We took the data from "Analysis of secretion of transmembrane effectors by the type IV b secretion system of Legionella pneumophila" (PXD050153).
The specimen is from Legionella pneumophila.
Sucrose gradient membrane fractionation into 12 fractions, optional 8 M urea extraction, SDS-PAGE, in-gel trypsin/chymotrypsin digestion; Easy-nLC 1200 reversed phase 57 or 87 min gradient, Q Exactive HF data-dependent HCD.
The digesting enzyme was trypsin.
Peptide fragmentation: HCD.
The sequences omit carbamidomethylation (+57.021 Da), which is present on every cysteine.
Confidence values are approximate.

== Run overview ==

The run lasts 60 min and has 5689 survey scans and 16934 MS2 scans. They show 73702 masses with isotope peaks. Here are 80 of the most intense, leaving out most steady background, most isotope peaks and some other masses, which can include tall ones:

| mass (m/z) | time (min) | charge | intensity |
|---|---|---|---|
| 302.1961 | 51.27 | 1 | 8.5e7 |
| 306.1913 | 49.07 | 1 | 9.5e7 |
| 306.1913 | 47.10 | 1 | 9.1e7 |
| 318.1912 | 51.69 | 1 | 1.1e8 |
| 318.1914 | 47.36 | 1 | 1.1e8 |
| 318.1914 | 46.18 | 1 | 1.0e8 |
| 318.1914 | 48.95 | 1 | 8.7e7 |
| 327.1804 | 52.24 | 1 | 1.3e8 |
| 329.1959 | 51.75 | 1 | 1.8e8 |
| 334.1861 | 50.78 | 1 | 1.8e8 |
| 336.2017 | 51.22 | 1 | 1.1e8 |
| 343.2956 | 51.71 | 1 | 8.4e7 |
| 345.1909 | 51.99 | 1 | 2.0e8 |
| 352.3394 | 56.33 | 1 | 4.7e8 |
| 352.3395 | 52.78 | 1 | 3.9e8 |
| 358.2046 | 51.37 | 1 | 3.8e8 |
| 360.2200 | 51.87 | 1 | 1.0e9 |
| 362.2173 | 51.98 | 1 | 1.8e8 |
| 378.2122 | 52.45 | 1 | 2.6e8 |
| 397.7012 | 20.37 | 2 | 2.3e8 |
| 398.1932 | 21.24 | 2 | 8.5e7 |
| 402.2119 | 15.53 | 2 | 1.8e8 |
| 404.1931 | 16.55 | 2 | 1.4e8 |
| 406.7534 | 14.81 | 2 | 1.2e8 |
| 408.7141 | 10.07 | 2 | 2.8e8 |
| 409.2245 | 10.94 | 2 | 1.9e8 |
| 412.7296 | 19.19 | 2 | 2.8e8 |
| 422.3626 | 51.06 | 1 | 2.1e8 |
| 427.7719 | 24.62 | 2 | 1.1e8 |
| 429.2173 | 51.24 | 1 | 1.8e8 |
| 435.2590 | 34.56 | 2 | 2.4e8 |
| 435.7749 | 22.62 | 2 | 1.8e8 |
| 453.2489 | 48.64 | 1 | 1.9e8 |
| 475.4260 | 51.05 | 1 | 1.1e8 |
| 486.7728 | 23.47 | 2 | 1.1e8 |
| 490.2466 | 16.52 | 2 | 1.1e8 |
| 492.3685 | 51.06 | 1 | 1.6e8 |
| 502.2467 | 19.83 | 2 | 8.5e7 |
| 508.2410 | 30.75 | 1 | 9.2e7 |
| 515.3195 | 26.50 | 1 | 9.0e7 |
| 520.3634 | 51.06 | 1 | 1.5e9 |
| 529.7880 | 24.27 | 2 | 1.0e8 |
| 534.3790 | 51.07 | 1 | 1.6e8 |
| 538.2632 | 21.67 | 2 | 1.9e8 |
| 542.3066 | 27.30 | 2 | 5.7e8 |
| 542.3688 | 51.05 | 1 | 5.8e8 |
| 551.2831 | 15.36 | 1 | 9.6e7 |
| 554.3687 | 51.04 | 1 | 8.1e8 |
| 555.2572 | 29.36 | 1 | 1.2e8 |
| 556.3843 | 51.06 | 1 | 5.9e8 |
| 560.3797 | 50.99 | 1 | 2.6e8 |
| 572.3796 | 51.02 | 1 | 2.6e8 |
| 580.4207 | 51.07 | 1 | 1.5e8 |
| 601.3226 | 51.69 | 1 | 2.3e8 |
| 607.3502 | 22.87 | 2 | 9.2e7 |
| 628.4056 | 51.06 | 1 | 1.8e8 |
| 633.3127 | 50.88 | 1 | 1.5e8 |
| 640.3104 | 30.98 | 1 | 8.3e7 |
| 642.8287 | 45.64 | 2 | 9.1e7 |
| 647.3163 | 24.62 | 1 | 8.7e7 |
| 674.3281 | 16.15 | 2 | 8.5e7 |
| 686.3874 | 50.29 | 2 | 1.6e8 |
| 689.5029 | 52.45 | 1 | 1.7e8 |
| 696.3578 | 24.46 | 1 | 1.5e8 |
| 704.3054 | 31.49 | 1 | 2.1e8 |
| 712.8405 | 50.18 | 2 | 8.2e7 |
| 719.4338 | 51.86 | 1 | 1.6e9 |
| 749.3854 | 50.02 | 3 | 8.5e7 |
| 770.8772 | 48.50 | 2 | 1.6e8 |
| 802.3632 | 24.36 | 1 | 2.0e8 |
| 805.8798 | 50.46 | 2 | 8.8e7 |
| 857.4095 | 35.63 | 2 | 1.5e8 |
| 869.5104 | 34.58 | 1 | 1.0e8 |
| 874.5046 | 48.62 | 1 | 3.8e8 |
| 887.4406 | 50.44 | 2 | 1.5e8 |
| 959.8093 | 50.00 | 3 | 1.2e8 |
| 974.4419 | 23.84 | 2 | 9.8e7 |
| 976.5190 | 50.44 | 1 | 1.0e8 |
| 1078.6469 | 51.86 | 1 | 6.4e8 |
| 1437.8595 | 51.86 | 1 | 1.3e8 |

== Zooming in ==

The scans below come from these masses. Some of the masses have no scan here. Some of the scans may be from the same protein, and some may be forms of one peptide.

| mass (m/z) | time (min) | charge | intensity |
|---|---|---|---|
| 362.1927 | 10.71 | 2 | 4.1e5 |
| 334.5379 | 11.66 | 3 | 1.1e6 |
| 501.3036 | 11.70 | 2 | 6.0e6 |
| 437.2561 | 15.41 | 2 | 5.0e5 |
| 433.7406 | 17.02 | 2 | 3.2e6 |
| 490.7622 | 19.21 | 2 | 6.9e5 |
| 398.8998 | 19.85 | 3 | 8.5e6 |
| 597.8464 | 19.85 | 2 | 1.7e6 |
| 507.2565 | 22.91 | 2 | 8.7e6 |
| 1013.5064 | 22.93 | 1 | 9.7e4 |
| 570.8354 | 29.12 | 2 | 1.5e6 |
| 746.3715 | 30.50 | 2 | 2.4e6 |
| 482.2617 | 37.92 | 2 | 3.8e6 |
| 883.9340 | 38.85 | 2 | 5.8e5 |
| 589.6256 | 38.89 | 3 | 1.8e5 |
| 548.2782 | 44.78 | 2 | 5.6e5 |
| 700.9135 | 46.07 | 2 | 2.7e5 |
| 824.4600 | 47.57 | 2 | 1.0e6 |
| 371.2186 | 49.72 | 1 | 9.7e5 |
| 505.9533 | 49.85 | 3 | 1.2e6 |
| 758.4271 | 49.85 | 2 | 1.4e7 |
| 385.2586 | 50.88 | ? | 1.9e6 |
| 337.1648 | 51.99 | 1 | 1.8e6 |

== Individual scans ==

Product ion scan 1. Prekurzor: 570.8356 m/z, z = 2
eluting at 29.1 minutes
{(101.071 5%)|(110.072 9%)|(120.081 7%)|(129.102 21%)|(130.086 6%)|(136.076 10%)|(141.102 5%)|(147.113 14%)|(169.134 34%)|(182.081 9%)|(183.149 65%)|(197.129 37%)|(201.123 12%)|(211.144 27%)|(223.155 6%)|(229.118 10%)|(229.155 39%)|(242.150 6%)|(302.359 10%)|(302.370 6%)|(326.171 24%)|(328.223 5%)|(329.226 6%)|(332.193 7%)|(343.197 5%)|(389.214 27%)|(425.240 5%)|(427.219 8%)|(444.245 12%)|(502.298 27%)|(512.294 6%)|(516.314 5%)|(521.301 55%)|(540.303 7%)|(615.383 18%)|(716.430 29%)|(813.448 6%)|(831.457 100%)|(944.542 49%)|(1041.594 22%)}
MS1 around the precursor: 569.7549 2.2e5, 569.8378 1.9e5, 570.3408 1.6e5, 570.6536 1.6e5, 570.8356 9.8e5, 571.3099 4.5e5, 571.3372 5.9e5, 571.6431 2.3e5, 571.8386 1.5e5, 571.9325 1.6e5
Peak assignments: 147.113 y1 +K | 332.193 y3 +GQ | 389.214 y4 +G | 502.298 y5 +I | 615.383 y6 +I | 716.430 y7 +T | 831.457 y8 +D | 944.542 y9 +I | 1041.594 y10 +P | 521.301 y10^2 | 197.129 b2 +VP | 425.240 b4 +ID | 129.102 y1-H2O | 130.086 y1-NH3 | 813.448 y8-H2O | 512.294 y10-H2O^2 | 169.134 a2 | 183.149 internal PI-CO | 201.123 internal ID-CO | 211.144 internal PI | 229.118 internal ID | 326.171 internal PID | 328.223 internal TII | 427.219 internal PIDT | 540.303 internal PIDTI | 101.071 immonium Q
Match: VPIDTIIGGQK
Est. probability: 0.99

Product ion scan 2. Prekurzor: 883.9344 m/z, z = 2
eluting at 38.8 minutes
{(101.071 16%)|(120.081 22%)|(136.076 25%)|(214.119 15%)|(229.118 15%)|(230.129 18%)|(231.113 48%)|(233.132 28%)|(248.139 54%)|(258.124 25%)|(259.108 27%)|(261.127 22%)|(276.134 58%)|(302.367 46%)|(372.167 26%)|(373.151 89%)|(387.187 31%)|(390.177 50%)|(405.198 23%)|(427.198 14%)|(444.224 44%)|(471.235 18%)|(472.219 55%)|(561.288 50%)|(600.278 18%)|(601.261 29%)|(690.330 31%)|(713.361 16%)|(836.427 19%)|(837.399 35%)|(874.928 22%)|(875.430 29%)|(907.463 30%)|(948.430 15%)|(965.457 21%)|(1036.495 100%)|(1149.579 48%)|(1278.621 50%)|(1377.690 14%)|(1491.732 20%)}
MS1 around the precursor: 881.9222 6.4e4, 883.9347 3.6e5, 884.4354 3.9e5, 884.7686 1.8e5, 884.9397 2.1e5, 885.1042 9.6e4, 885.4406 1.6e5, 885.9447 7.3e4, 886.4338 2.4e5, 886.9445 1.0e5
Peak assignments: 405.198 y3 +EEK | 561.288 y5 +GV | 690.330 y6 +E | 837.399 y7 +F | 965.457 y8 +Q | 1036.495 y9 +A | 1149.579 y10 +I | 1278.621 y11 +E | 1377.690 y12 +V | 276.134 b2 +QF | 390.177 b3 +N | 387.187 y3-H2O | 948.430 y8-NH3 | 258.124 b2-H2O | 259.108 b2-NH3 | 372.167 b3-H2O | 373.151 b3-NH3 | 471.235 b4-H2O | 472.219 b4-NH3 | 600.278 b5-H2O | 601.261 b5-NH3 | 713.361 b6-H2O | 101.071 a1 | 248.139 a2 | 874.928 p-H2O^2 | 214.119 internal NV | 229.118 internal VE | 120.081 immonium F | 875.430 p-H2O^2 13C
Match: QFNVEIAQFEGVEEK
Est. probability: 0.99

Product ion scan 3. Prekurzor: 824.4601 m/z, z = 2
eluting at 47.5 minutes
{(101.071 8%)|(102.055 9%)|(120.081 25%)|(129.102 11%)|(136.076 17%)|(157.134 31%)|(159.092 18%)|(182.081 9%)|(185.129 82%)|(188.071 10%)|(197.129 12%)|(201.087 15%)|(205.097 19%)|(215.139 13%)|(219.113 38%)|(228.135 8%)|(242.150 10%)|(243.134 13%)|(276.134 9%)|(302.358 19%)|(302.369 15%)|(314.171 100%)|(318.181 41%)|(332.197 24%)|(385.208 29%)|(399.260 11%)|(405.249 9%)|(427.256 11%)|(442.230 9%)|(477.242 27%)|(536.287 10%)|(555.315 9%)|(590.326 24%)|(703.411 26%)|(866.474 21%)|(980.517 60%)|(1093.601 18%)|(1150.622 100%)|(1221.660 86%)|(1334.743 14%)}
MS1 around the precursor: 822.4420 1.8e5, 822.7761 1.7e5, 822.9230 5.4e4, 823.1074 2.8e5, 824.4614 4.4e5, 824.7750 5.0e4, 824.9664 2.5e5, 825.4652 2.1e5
Peak assignments: 477.242 y4 | 590.326 y5 +I | 703.411 y6 +L | 866.474 y7 +Y | 980.517 y8 +N | 1093.601 y9 +L | 1150.622 y10 +G | 1221.660 y11 +A | 1334.743 y12 +I | 185.129 b2 +LA | 314.171 b3 +E | 427.256 b4 +I | 555.315 b6 +AG | 157.134 a2 | 399.260 a4 | 201.087 internal AE | 215.139 internal EI-CO | 228.135 internal LN | 242.150 internal IAG | 243.134 internal EI | 385.208 internal AEIA | 102.055 immonium E | 136.076 immonium Y
Match: LAEIAGLNYLINSTR
Est. probability: 0.99

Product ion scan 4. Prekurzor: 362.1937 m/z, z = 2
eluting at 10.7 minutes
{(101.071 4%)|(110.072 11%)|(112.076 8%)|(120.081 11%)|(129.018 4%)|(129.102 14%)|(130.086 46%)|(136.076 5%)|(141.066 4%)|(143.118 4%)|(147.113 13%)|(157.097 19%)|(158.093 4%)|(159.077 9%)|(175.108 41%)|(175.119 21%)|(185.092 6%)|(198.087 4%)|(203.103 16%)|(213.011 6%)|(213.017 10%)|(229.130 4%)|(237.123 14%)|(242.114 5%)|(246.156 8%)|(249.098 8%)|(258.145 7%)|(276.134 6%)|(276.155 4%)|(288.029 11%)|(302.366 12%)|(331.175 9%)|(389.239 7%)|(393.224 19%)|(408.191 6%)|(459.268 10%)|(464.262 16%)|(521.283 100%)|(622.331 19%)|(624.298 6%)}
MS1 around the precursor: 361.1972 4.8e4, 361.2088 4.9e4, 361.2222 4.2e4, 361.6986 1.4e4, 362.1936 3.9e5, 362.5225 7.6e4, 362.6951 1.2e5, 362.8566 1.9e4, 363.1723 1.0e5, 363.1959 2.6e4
Peak assignments: 175.119 y1 +R | 246.156 y2 +A | 393.224 y3 +F | 464.262 y4 +A | 521.283 y5 +G | 622.331 y6 +T | 203.103 b2 +TT | 158.093 y1-NH3 | 229.130 y2-NH3 | 185.092 b2-H2O | 242.114 b3-H2O | 175.108 a2 | 141.066 internal TG-H2O | 159.077 internal TG | 276.134 internal GAF | 120.081 immonium F
Match: TTGAFAR
Est. probability: 0.99

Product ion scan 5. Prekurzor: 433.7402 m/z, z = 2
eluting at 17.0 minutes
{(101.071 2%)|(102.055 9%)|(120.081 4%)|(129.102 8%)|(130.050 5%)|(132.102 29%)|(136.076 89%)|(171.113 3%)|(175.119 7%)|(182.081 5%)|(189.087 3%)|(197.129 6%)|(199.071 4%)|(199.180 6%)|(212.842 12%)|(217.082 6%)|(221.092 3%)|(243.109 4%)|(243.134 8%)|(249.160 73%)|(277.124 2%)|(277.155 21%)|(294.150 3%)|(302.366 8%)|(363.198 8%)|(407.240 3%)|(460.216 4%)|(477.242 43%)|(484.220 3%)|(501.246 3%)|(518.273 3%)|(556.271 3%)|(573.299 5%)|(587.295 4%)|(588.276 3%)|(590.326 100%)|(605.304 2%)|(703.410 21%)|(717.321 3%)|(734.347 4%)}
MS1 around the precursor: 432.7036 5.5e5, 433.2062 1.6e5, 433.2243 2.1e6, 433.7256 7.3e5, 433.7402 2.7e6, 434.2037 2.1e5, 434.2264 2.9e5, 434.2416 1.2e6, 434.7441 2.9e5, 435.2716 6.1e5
Against scan 3, this peptide measures about 781.44 Da lighter. Recurring here: that scan's y4, y5 and y6.
Peak assignments: 175.119 y1 +R | 363.198 y3 +ST | 477.242 y4 +N | 590.326 y5 +I | 703.410 y6 +L | 277.155 b2 +YL | 460.216 y4-NH3 | 573.299 b5-H2O | 249.160 a2 | 189.087 internal ST | 136.076 immonium Y
Match: YLINSTR
Est. probability: 0.98

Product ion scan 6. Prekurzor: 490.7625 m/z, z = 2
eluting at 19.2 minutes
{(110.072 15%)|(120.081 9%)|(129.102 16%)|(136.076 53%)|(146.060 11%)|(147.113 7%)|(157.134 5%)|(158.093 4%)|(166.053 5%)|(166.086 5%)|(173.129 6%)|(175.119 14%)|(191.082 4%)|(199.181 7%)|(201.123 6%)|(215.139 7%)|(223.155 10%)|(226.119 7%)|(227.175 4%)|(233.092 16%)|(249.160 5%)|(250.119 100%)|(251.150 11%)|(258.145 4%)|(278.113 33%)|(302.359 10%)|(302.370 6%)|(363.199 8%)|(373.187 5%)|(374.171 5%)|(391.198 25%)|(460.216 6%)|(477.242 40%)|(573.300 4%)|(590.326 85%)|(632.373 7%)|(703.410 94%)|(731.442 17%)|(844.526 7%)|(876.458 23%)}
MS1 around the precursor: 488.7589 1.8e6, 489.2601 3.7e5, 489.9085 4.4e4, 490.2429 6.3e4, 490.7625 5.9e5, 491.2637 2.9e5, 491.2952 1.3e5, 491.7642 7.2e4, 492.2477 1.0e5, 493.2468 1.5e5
Compared with scan 5, this peptide measures about 114.04 Da heavier. The peaks in common include that scan's y1, y3, y4, y5 and y6. Shifted by that mass: that scan's b2 to 391.198 (b3 here).
Peak assignments: 175.119 y1 +R | 363.199 y3 +ST | 477.242 y4 +N | 590.326 y5 +I | 703.410 y6 +L | 278.113 b2 +NY | 391.198 b3 +L | 158.093 y1-NH3 | 460.216 y4-NH3 | 573.300 y5-NH3 | 373.187 b3-H2O | 374.171 b3-NH3 | 250.119 a2 | 199.181 internal LI-CO | 227.175 internal LI | 136.076 immonium Y
Match: NYLINSTR
Est. probability: 0.99

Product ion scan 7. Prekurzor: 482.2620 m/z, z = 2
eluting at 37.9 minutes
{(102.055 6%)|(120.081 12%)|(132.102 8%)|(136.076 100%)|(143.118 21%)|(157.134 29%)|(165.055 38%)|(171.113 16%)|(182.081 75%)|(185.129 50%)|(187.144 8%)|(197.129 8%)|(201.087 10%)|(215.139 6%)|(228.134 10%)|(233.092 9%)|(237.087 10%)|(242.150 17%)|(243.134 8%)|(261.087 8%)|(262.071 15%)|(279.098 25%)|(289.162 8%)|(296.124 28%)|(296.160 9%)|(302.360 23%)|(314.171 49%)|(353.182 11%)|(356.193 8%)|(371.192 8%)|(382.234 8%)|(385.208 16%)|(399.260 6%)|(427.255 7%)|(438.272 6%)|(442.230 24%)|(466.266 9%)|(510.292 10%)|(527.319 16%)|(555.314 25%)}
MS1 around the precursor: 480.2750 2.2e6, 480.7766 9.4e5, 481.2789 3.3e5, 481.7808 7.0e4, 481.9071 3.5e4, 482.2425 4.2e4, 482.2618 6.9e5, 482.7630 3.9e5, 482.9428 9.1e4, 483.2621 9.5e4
Relative to scan 3, this peptide measures about 684.40 Da lighter. Recurring here: that scan's b2, b3, b4 and b6. Moved by the same mass: that scan's y7 to 182.081 (y1 here), y8 to 296.124 (y2 here).
Peak assignments: 182.081 y1 +Y | 296.124 y2 +N | 185.129 b2 +LA | 314.171 b3 +E | 427.255 b4 +I | 555.314 b6 +AG | 279.098 y2-NH3 | 296.160 b3-H2O | 157.134 a2 | 399.260 a4 | 527.319 a6 | 143.118 internal GL-CO | 171.113 internal GL | 201.087 internal AE | 215.139 internal EI-CO | 228.134 internal LN | 242.150 internal IAG | 243.134 internal EI | 356.193 internal AGLN | 371.192 internal EIAG | 385.208 internal AEIA | 102.055 immonium E | 136.076 immonium Y
Match: LAEIAGLNY
Est. probability: 0.99

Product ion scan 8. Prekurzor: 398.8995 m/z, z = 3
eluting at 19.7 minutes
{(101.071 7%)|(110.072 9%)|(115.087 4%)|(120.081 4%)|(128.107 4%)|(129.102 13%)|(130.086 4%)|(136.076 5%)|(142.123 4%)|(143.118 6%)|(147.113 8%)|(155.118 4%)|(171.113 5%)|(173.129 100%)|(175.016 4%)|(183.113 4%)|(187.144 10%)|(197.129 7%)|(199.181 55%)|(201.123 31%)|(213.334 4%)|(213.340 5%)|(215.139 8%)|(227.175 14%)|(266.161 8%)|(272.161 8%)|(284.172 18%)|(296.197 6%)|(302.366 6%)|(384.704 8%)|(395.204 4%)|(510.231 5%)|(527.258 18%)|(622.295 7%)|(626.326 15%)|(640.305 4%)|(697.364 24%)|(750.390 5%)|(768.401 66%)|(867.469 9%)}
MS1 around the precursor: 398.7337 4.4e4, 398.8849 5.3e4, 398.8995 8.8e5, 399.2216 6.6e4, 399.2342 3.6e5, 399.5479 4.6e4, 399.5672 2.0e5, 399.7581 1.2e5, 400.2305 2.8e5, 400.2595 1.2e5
Peak assignments: 147.113 y1 +K | 284.172 y2 +H | 527.258 y4 +NE | 626.326 y5 +V | 697.364 y6 +A | 768.401 y7 +A | 384.704 y7^2 | 867.469 y8 +V | 227.175 b2 +LL | 129.102 y1-H2O | 130.086 y1-NH3 | 266.161 y2-H2O | 395.204 y3-H2O | 510.231 y4-NH3 | 750.390 y7-H2O | 199.181 a2 | 143.118 internal VA-CO | 171.113 internal VA | 173.129 internal TV-CO | 183.113 internal TV-H2O | 187.144 internal LT-CO | 197.129 internal LT-H2O | 201.123 internal TV | 215.139 internal LT | 272.161 internal TVA | 110.072 immonium H
Match: LLTVAAVNEHK
Est. probability: 0.99

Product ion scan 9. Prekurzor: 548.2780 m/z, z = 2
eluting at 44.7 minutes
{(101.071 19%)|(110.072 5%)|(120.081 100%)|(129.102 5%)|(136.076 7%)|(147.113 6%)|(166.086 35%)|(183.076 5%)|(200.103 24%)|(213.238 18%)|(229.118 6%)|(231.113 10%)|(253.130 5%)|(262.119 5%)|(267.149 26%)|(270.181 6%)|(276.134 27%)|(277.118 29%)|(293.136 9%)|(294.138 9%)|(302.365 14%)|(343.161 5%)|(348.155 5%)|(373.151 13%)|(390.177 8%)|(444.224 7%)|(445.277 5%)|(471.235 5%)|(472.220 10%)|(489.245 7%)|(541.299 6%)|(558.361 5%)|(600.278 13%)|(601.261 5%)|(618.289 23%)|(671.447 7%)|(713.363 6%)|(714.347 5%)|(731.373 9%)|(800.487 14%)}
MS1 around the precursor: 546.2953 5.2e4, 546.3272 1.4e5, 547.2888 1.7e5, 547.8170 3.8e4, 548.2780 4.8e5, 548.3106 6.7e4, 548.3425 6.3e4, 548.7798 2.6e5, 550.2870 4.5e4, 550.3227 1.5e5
Compared with scan 2, this peptide measures about 671.31 Da lighter. Recurring here: that scan's b2 and b3. Moved by the same mass: scan 2's y7 to 166.086 (y1 here).
Peak assignments: 166.086 y1 +F | 276.134 b2 +QF | 390.177 b3 +N | 489.245 b4 +V | 618.289 b5 +E | 731.373 b6 +I | 277.118 y2-NH3 | 348.155 y3-NH3 | 373.151 b3-NH3 | 471.235 b4-H2O | 472.220 b4-NH3 | 600.278 b5-H2O | 601.261 b5-NH3 | 713.363 b6-H2O | 714.347 b6-NH3 | 101.071 a1 | 200.103 internal AQ | 229.118 internal VE | 262.119 internal FN | 343.161 internal NVE | 120.081 immonium F
Match: QFNVEIAQF
Est. probability: 0.99

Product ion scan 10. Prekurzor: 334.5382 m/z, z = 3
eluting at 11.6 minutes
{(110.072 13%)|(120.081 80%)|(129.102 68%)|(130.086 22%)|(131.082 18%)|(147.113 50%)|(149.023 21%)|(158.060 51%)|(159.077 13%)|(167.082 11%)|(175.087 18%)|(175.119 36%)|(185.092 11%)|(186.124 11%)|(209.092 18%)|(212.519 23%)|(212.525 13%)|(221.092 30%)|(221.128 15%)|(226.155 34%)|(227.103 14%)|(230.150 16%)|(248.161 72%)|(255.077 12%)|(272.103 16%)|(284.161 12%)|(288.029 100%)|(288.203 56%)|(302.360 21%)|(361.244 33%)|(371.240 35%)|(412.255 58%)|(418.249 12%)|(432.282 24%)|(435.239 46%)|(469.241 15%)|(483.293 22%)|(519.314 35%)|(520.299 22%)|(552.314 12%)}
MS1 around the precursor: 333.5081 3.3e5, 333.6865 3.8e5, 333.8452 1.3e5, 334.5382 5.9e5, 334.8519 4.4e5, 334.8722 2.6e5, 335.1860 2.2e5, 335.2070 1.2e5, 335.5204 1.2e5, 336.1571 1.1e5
Peak assignments: 147.113 y1 +K | 248.161 y2 +T | 361.244 y3 +I | 432.282 y4 +A | 519.314 y5 +S | 226.155 b2 +KP | 412.255 b4 +SV | 483.293 b5 +A | 129.102 y1-H2O | 130.086 y1-NH3 | 230.150 y2-H2O | 552.314 b6-H2O | 284.161 internal PSV
Match: KPSVASAITK
Est. probability: 0.99

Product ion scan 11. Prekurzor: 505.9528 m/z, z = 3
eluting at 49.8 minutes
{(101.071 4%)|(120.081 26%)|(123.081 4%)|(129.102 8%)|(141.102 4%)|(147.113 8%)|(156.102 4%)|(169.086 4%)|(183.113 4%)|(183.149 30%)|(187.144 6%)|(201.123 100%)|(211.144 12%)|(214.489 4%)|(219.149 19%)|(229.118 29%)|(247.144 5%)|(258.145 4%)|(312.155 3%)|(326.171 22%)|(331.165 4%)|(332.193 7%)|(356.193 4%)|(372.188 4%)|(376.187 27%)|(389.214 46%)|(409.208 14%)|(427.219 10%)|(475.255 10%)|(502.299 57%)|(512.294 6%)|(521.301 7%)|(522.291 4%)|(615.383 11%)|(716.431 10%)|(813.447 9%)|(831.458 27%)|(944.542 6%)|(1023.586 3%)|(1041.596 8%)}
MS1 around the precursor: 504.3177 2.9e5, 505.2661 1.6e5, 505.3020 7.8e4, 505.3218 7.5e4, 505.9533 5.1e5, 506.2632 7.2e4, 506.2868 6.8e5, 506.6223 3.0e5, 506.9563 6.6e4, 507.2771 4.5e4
Against scan 1, this peptide measures about 375.18 Da heavier. Shared peaks include scan 1's y4, y5, y6, y7, y8, y9, y10 and y10^2.
Peak assignments: 147.113 y1 +K | 332.193 y3 +GQ | 389.214 y4 +G | 502.299 y5 +I | 615.383 y6 +I | 716.431 y7 +T | 831.458 y8 +D | 944.542 y9 +I | 1041.596 y10 +P | 521.301 y10^2 | 229.118 b2 +DI | 376.187 b3 +F | 475.255 b4 +V | 129.102 y1-H2O | 258.145 y2-NH3 | 372.188 y4-NH3 | 813.447 y8-H2O | 1023.586 y10-H2O | 512.294 y10-H2O^2 | 201.123 a2 | 183.149 internal PI-CO | 211.144 internal PI | 219.149 internal FV-CO | 247.144 internal FV | 326.171 internal PID | 356.193 internal IGGQ | 427.219 internal PIDT | 101.071 immonium Q | 120.081 immonium F
Match: DIFVPIDTIIGGQK
Est. probability: 0.99

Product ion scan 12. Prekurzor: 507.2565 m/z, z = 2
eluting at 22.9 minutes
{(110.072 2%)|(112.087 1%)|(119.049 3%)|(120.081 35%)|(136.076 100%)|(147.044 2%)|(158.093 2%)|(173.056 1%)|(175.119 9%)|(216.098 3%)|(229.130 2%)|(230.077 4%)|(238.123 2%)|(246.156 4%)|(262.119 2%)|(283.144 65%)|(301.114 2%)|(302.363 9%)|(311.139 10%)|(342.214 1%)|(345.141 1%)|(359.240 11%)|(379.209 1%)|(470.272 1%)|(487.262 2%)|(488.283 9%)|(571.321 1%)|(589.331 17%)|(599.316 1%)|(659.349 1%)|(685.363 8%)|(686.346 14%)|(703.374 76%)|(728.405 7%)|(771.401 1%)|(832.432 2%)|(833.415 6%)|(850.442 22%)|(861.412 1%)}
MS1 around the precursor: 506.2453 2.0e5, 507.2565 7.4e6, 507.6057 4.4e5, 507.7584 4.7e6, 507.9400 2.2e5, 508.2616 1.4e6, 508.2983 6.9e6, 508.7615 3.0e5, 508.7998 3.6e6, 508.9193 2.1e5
Peak assignments: 175.119 y1 +R | 246.156 y2 +A | 359.240 y3 +L | 488.283 y4 +E | 589.331 y5 +T | 703.374 y6 +N | 850.442 y7 +F | 311.139 b2 +YF | 158.093 y1-NH3 | 229.130 y2-NH3 | 342.214 y3-NH3 | 470.272 y4-H2O | 571.321 y5-H2O | 685.363 y6-H2O | 686.346 y6-NH3 | 832.432 y7-H2O | 833.415 y7-NH3 | 283.144 a2 | 216.098 internal NT | 262.119 internal FN | 345.141 internal NTE | 112.087 immonium R-NH3 | 120.081 immonium F | 136.076 immonium Y
Match: YFNTELAR
Est. probability: 0.99

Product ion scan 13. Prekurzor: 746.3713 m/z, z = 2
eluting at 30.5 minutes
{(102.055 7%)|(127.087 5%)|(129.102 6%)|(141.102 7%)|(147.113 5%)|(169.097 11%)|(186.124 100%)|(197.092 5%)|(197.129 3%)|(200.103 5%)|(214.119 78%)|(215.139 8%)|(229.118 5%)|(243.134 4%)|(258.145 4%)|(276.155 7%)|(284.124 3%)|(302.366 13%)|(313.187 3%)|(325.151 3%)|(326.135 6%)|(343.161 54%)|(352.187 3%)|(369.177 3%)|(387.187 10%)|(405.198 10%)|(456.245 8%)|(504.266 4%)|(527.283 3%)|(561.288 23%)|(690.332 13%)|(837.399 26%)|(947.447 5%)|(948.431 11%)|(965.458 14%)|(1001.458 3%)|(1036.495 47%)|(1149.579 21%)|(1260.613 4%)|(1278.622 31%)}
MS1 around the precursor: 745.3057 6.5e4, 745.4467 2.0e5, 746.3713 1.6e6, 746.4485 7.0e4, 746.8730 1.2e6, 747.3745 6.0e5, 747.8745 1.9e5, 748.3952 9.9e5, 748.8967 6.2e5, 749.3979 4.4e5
Relative to scan 2, this peptide measures about 275.13 Da lighter. Shared peaks include that scan's y3, y5, y6, y7, y8, y9, y10 and y11.
Peak assignments: 147.113 y1 +K | 276.155 y2 +E | 405.198 y3 +E | 504.266 y4 +V | 561.288 y5 +G | 690.332 y6 +E | 837.399 y7 +F | 965.458 y8 +Q | 1036.495 y9 +A | 1149.579 y10 +I | 1278.622 y11 +E | 214.119 b2 +NV | 343.161 b3 +E | 456.245 b4 +I | 527.283 b5 +A | 129.102 y1-H2O | 258.145 y2-H2O | 387.187 y3-H2O | 947.447 y8-H2O | 948.431 y8-NH3 | 1260.613 y11-H2O | 197.092 b2-NH3 | 325.151 b3-H2O | 326.135 b3-NH3 | 186.124 a2 | 200.103 internal AQ | 215.139 internal EI-CO | 229.118 internal VE | 243.134 internal EI | 313.187 internal IAQ | 102.055 immonium E
Match: NVEIAQFEGVEEK
Est. probability: 0.99

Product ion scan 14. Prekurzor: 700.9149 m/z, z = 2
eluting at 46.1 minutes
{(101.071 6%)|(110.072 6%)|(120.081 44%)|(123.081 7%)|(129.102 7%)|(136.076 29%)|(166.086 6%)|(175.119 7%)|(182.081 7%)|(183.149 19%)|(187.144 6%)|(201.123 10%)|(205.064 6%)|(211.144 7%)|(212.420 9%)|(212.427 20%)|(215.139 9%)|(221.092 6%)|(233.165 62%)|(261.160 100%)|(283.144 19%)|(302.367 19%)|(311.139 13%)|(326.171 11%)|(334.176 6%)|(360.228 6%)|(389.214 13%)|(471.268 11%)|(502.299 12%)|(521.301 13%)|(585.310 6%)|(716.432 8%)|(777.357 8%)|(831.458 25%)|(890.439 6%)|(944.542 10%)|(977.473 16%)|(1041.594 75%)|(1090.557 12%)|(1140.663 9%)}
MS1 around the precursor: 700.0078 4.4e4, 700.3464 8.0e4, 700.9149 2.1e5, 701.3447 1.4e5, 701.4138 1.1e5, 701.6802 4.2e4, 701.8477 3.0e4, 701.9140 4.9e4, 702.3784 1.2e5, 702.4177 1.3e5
Against scan 11, this peptide measures about 115.02 Da lighter. The peaks in common include scan 11's y4, y5, y7, y8, y9, y10 and y10^2. Moved by the same mass: that scan's b3 to 261.160 (b2 here), b4 to 360.228 (b3 here).
Peak assignments: 389.214 y4 | 502.299 y5 +I | 716.432 y7 +TI | 831.458 y8 +D | 944.542 y9 +I | 1041.594 y10 +P | 521.301 y10^2 | 1140.663 y11 +V | 261.160 b2 +IF | 360.228 b3 +V | 129.102 y1-H2O | 233.165 a2 | 183.149 internal PI-CO | 187.144 internal TI-CO | 211.144 internal PI | 215.139 internal TI | 326.171 internal PID | 101.071 immonium Q | 120.081 immonium F
Match: IFVPIDTIIGGQK
Est. probability: 0.99

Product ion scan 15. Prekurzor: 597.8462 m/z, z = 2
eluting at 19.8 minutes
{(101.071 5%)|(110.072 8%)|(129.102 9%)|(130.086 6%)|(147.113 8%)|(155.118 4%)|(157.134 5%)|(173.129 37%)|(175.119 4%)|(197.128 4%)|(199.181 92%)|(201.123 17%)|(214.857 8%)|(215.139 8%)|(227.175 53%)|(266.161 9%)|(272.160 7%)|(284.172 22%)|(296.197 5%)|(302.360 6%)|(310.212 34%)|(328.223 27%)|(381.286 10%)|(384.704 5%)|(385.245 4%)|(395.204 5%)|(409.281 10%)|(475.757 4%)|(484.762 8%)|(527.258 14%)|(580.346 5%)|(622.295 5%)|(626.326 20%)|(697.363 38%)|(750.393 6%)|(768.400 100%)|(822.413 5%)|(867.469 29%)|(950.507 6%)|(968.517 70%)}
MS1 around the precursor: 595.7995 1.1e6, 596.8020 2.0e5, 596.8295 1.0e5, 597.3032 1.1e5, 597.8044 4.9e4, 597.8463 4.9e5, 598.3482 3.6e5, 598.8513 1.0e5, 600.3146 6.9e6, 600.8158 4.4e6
The same neutral mass as scan 8, in a different charge state and at about the same time. Recurring here: scan 8's y1, y2, y4, y5, y6, y7, y7^2 and y8.
Peak assignments: 147.113 y1 +K | 284.172 y2 +H | 527.258 y4 +NE | 626.326 y5 +V | 697.363 y6 +A | 768.400 y7 +A | 384.704 y7^2 | 867.469 y8 +V | 968.517 y9 +T | 484.762 y9^2 | 227.175 b2 +LL | 328.223 b3 +T | 129.102 y1-H2O | 130.086 y1-NH3 | 266.161 y2-H2O | 395.204 y3-H2O | 750.393 y7-H2O | 950.507 y9-H2O | 475.757 y9-H2O^2 | 310.212 b3-H2O | 409.281 b4-H2O | 199.181 a2 | 173.129 internal TV-CO | 197.128 internal LT-H2O | 201.123 internal TV | 215.139 internal LT | 272.160 internal TVA | 385.245 internal LTVA | 110.072 immonium H
Match: LLTVAAVNEHK
Est. probability: 0.99

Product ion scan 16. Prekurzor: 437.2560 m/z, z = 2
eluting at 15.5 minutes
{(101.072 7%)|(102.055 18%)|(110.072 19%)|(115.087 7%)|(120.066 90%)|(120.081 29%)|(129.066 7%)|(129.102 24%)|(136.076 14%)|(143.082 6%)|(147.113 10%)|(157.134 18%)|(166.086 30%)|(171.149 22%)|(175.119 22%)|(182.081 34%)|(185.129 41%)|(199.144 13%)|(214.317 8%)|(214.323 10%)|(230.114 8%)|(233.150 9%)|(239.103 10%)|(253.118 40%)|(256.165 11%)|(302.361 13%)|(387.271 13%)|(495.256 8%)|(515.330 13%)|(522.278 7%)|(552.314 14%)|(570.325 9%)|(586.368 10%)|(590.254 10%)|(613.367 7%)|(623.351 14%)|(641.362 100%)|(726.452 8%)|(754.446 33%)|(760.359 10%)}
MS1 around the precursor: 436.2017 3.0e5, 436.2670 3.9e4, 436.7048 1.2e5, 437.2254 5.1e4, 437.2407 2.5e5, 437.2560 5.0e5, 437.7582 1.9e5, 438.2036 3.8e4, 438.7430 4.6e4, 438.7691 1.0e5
Peak assignments: 120.066 y1 +T | 233.150 y2 +I | 570.325 b6 | 641.362 b7 +A | 754.446 b8 +I | 102.055 y1-H2O | 552.314 b6-H2O | 623.351 b7-H2O | 613.367 a7 | 726.452 a8 | 230.114 internal ASA
Match: KPSVASAIT
Est. probability: 0.65
Competing matches: another sequence or form (prob. 0.35)

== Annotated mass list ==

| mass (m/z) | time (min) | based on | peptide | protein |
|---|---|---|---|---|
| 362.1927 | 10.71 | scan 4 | TTGAFAR | Acyl-coenzyme A dehydrogenase (A0AAN5T0Y3) |
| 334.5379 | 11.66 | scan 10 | KPSVASAITK | Acyl-coenzyme A dehydrogenase (A0AAN5T0Y3) |
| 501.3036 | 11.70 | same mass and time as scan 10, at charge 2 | KPSVASAITK | Acyl-coenzyme A dehydrogenase (A0AAN5T0Y3) |
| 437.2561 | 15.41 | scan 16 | KPSVASAIT (uncertain) | Acyl-coenzyme A dehydrogenase (A0AAN5T0Y3), if the peptide is right |
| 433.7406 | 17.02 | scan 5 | YLINSTR | Acyl-coenzyme A dehydrogenase (A0AAN5T0Y3) |
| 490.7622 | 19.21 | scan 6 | NYLINSTR | Acyl-coenzyme A dehydrogenase (A0AAN5T0Y3) |
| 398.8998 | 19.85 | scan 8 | LLTVAAVNEHK | Acyl-coenzyme A dehydrogenase (A0AAN5T0Y3) |
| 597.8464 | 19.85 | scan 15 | LLTVAAVNEHK | Acyl-coenzyme A dehydrogenase (A0AAN5T0Y3) |
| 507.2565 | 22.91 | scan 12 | YFNTELAR | Acyl-coenzyme A dehydrogenase (A0AAN5T0Y3) |
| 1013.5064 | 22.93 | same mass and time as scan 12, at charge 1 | YFNTELAR | Acyl-coenzyme A dehydrogenase (A0AAN5T0Y3) |
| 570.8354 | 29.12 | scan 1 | VPIDTIIGGQK | Acyl-coenzyme A dehydrogenase (A0AAN5T0Y3) |
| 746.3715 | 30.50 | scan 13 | NVEIAQFEGVEEK | Acyl-coenzyme A dehydrogenase (A0AAN5T0Y3) |
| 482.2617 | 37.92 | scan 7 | LAEIAGLNY | Acyl-coenzyme A dehydrogenase (A0AAN5T0Y3) |
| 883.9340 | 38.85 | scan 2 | QFNVEIAQFEGVEEK | Acyl-coenzyme A dehydrogenase (A0AAN5T0Y3) |
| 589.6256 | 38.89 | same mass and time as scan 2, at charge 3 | QFNVEIAQFEGVEEK | Acyl-coenzyme A dehydrogenase (A0AAN5T0Y3) |
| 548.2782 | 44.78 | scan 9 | QFNVEIAQF | Acyl-coenzyme A dehydrogenase (A0AAN5T0Y3) |
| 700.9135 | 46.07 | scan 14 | IFVPIDTIIGGQK | Acyl-coenzyme A dehydrogenase (A0AAN5T0Y3) |
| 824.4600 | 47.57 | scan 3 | LAEIAGLNYLINSTR | Acyl-coenzyme A dehydrogenase (A0AAN5T0Y3) |
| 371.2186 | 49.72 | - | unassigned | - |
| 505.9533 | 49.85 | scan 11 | DIFVPIDTIIGGQK | Acyl-coenzyme A dehydrogenase (A0AAN5T0Y3) |
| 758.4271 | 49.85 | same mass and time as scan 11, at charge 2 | DIFVPIDTIIGGQK | Acyl-coenzyme A dehydrogenase (A0AAN5T0Y3) |
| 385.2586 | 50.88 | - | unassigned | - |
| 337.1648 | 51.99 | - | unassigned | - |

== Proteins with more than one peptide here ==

- Scans 1, 2, 3, 4, 5, 6, 7, 8, 9, 10, 11, 12, 13, 14 and 15: 14 peptides of Acyl-coenzyme A dehydrogenase (JBJ86_06495, A0AAN5T0Y3). These scans cover residues 345-358, 393-399 and 403-461 of its 812 residues. Scan 16 may belong here too.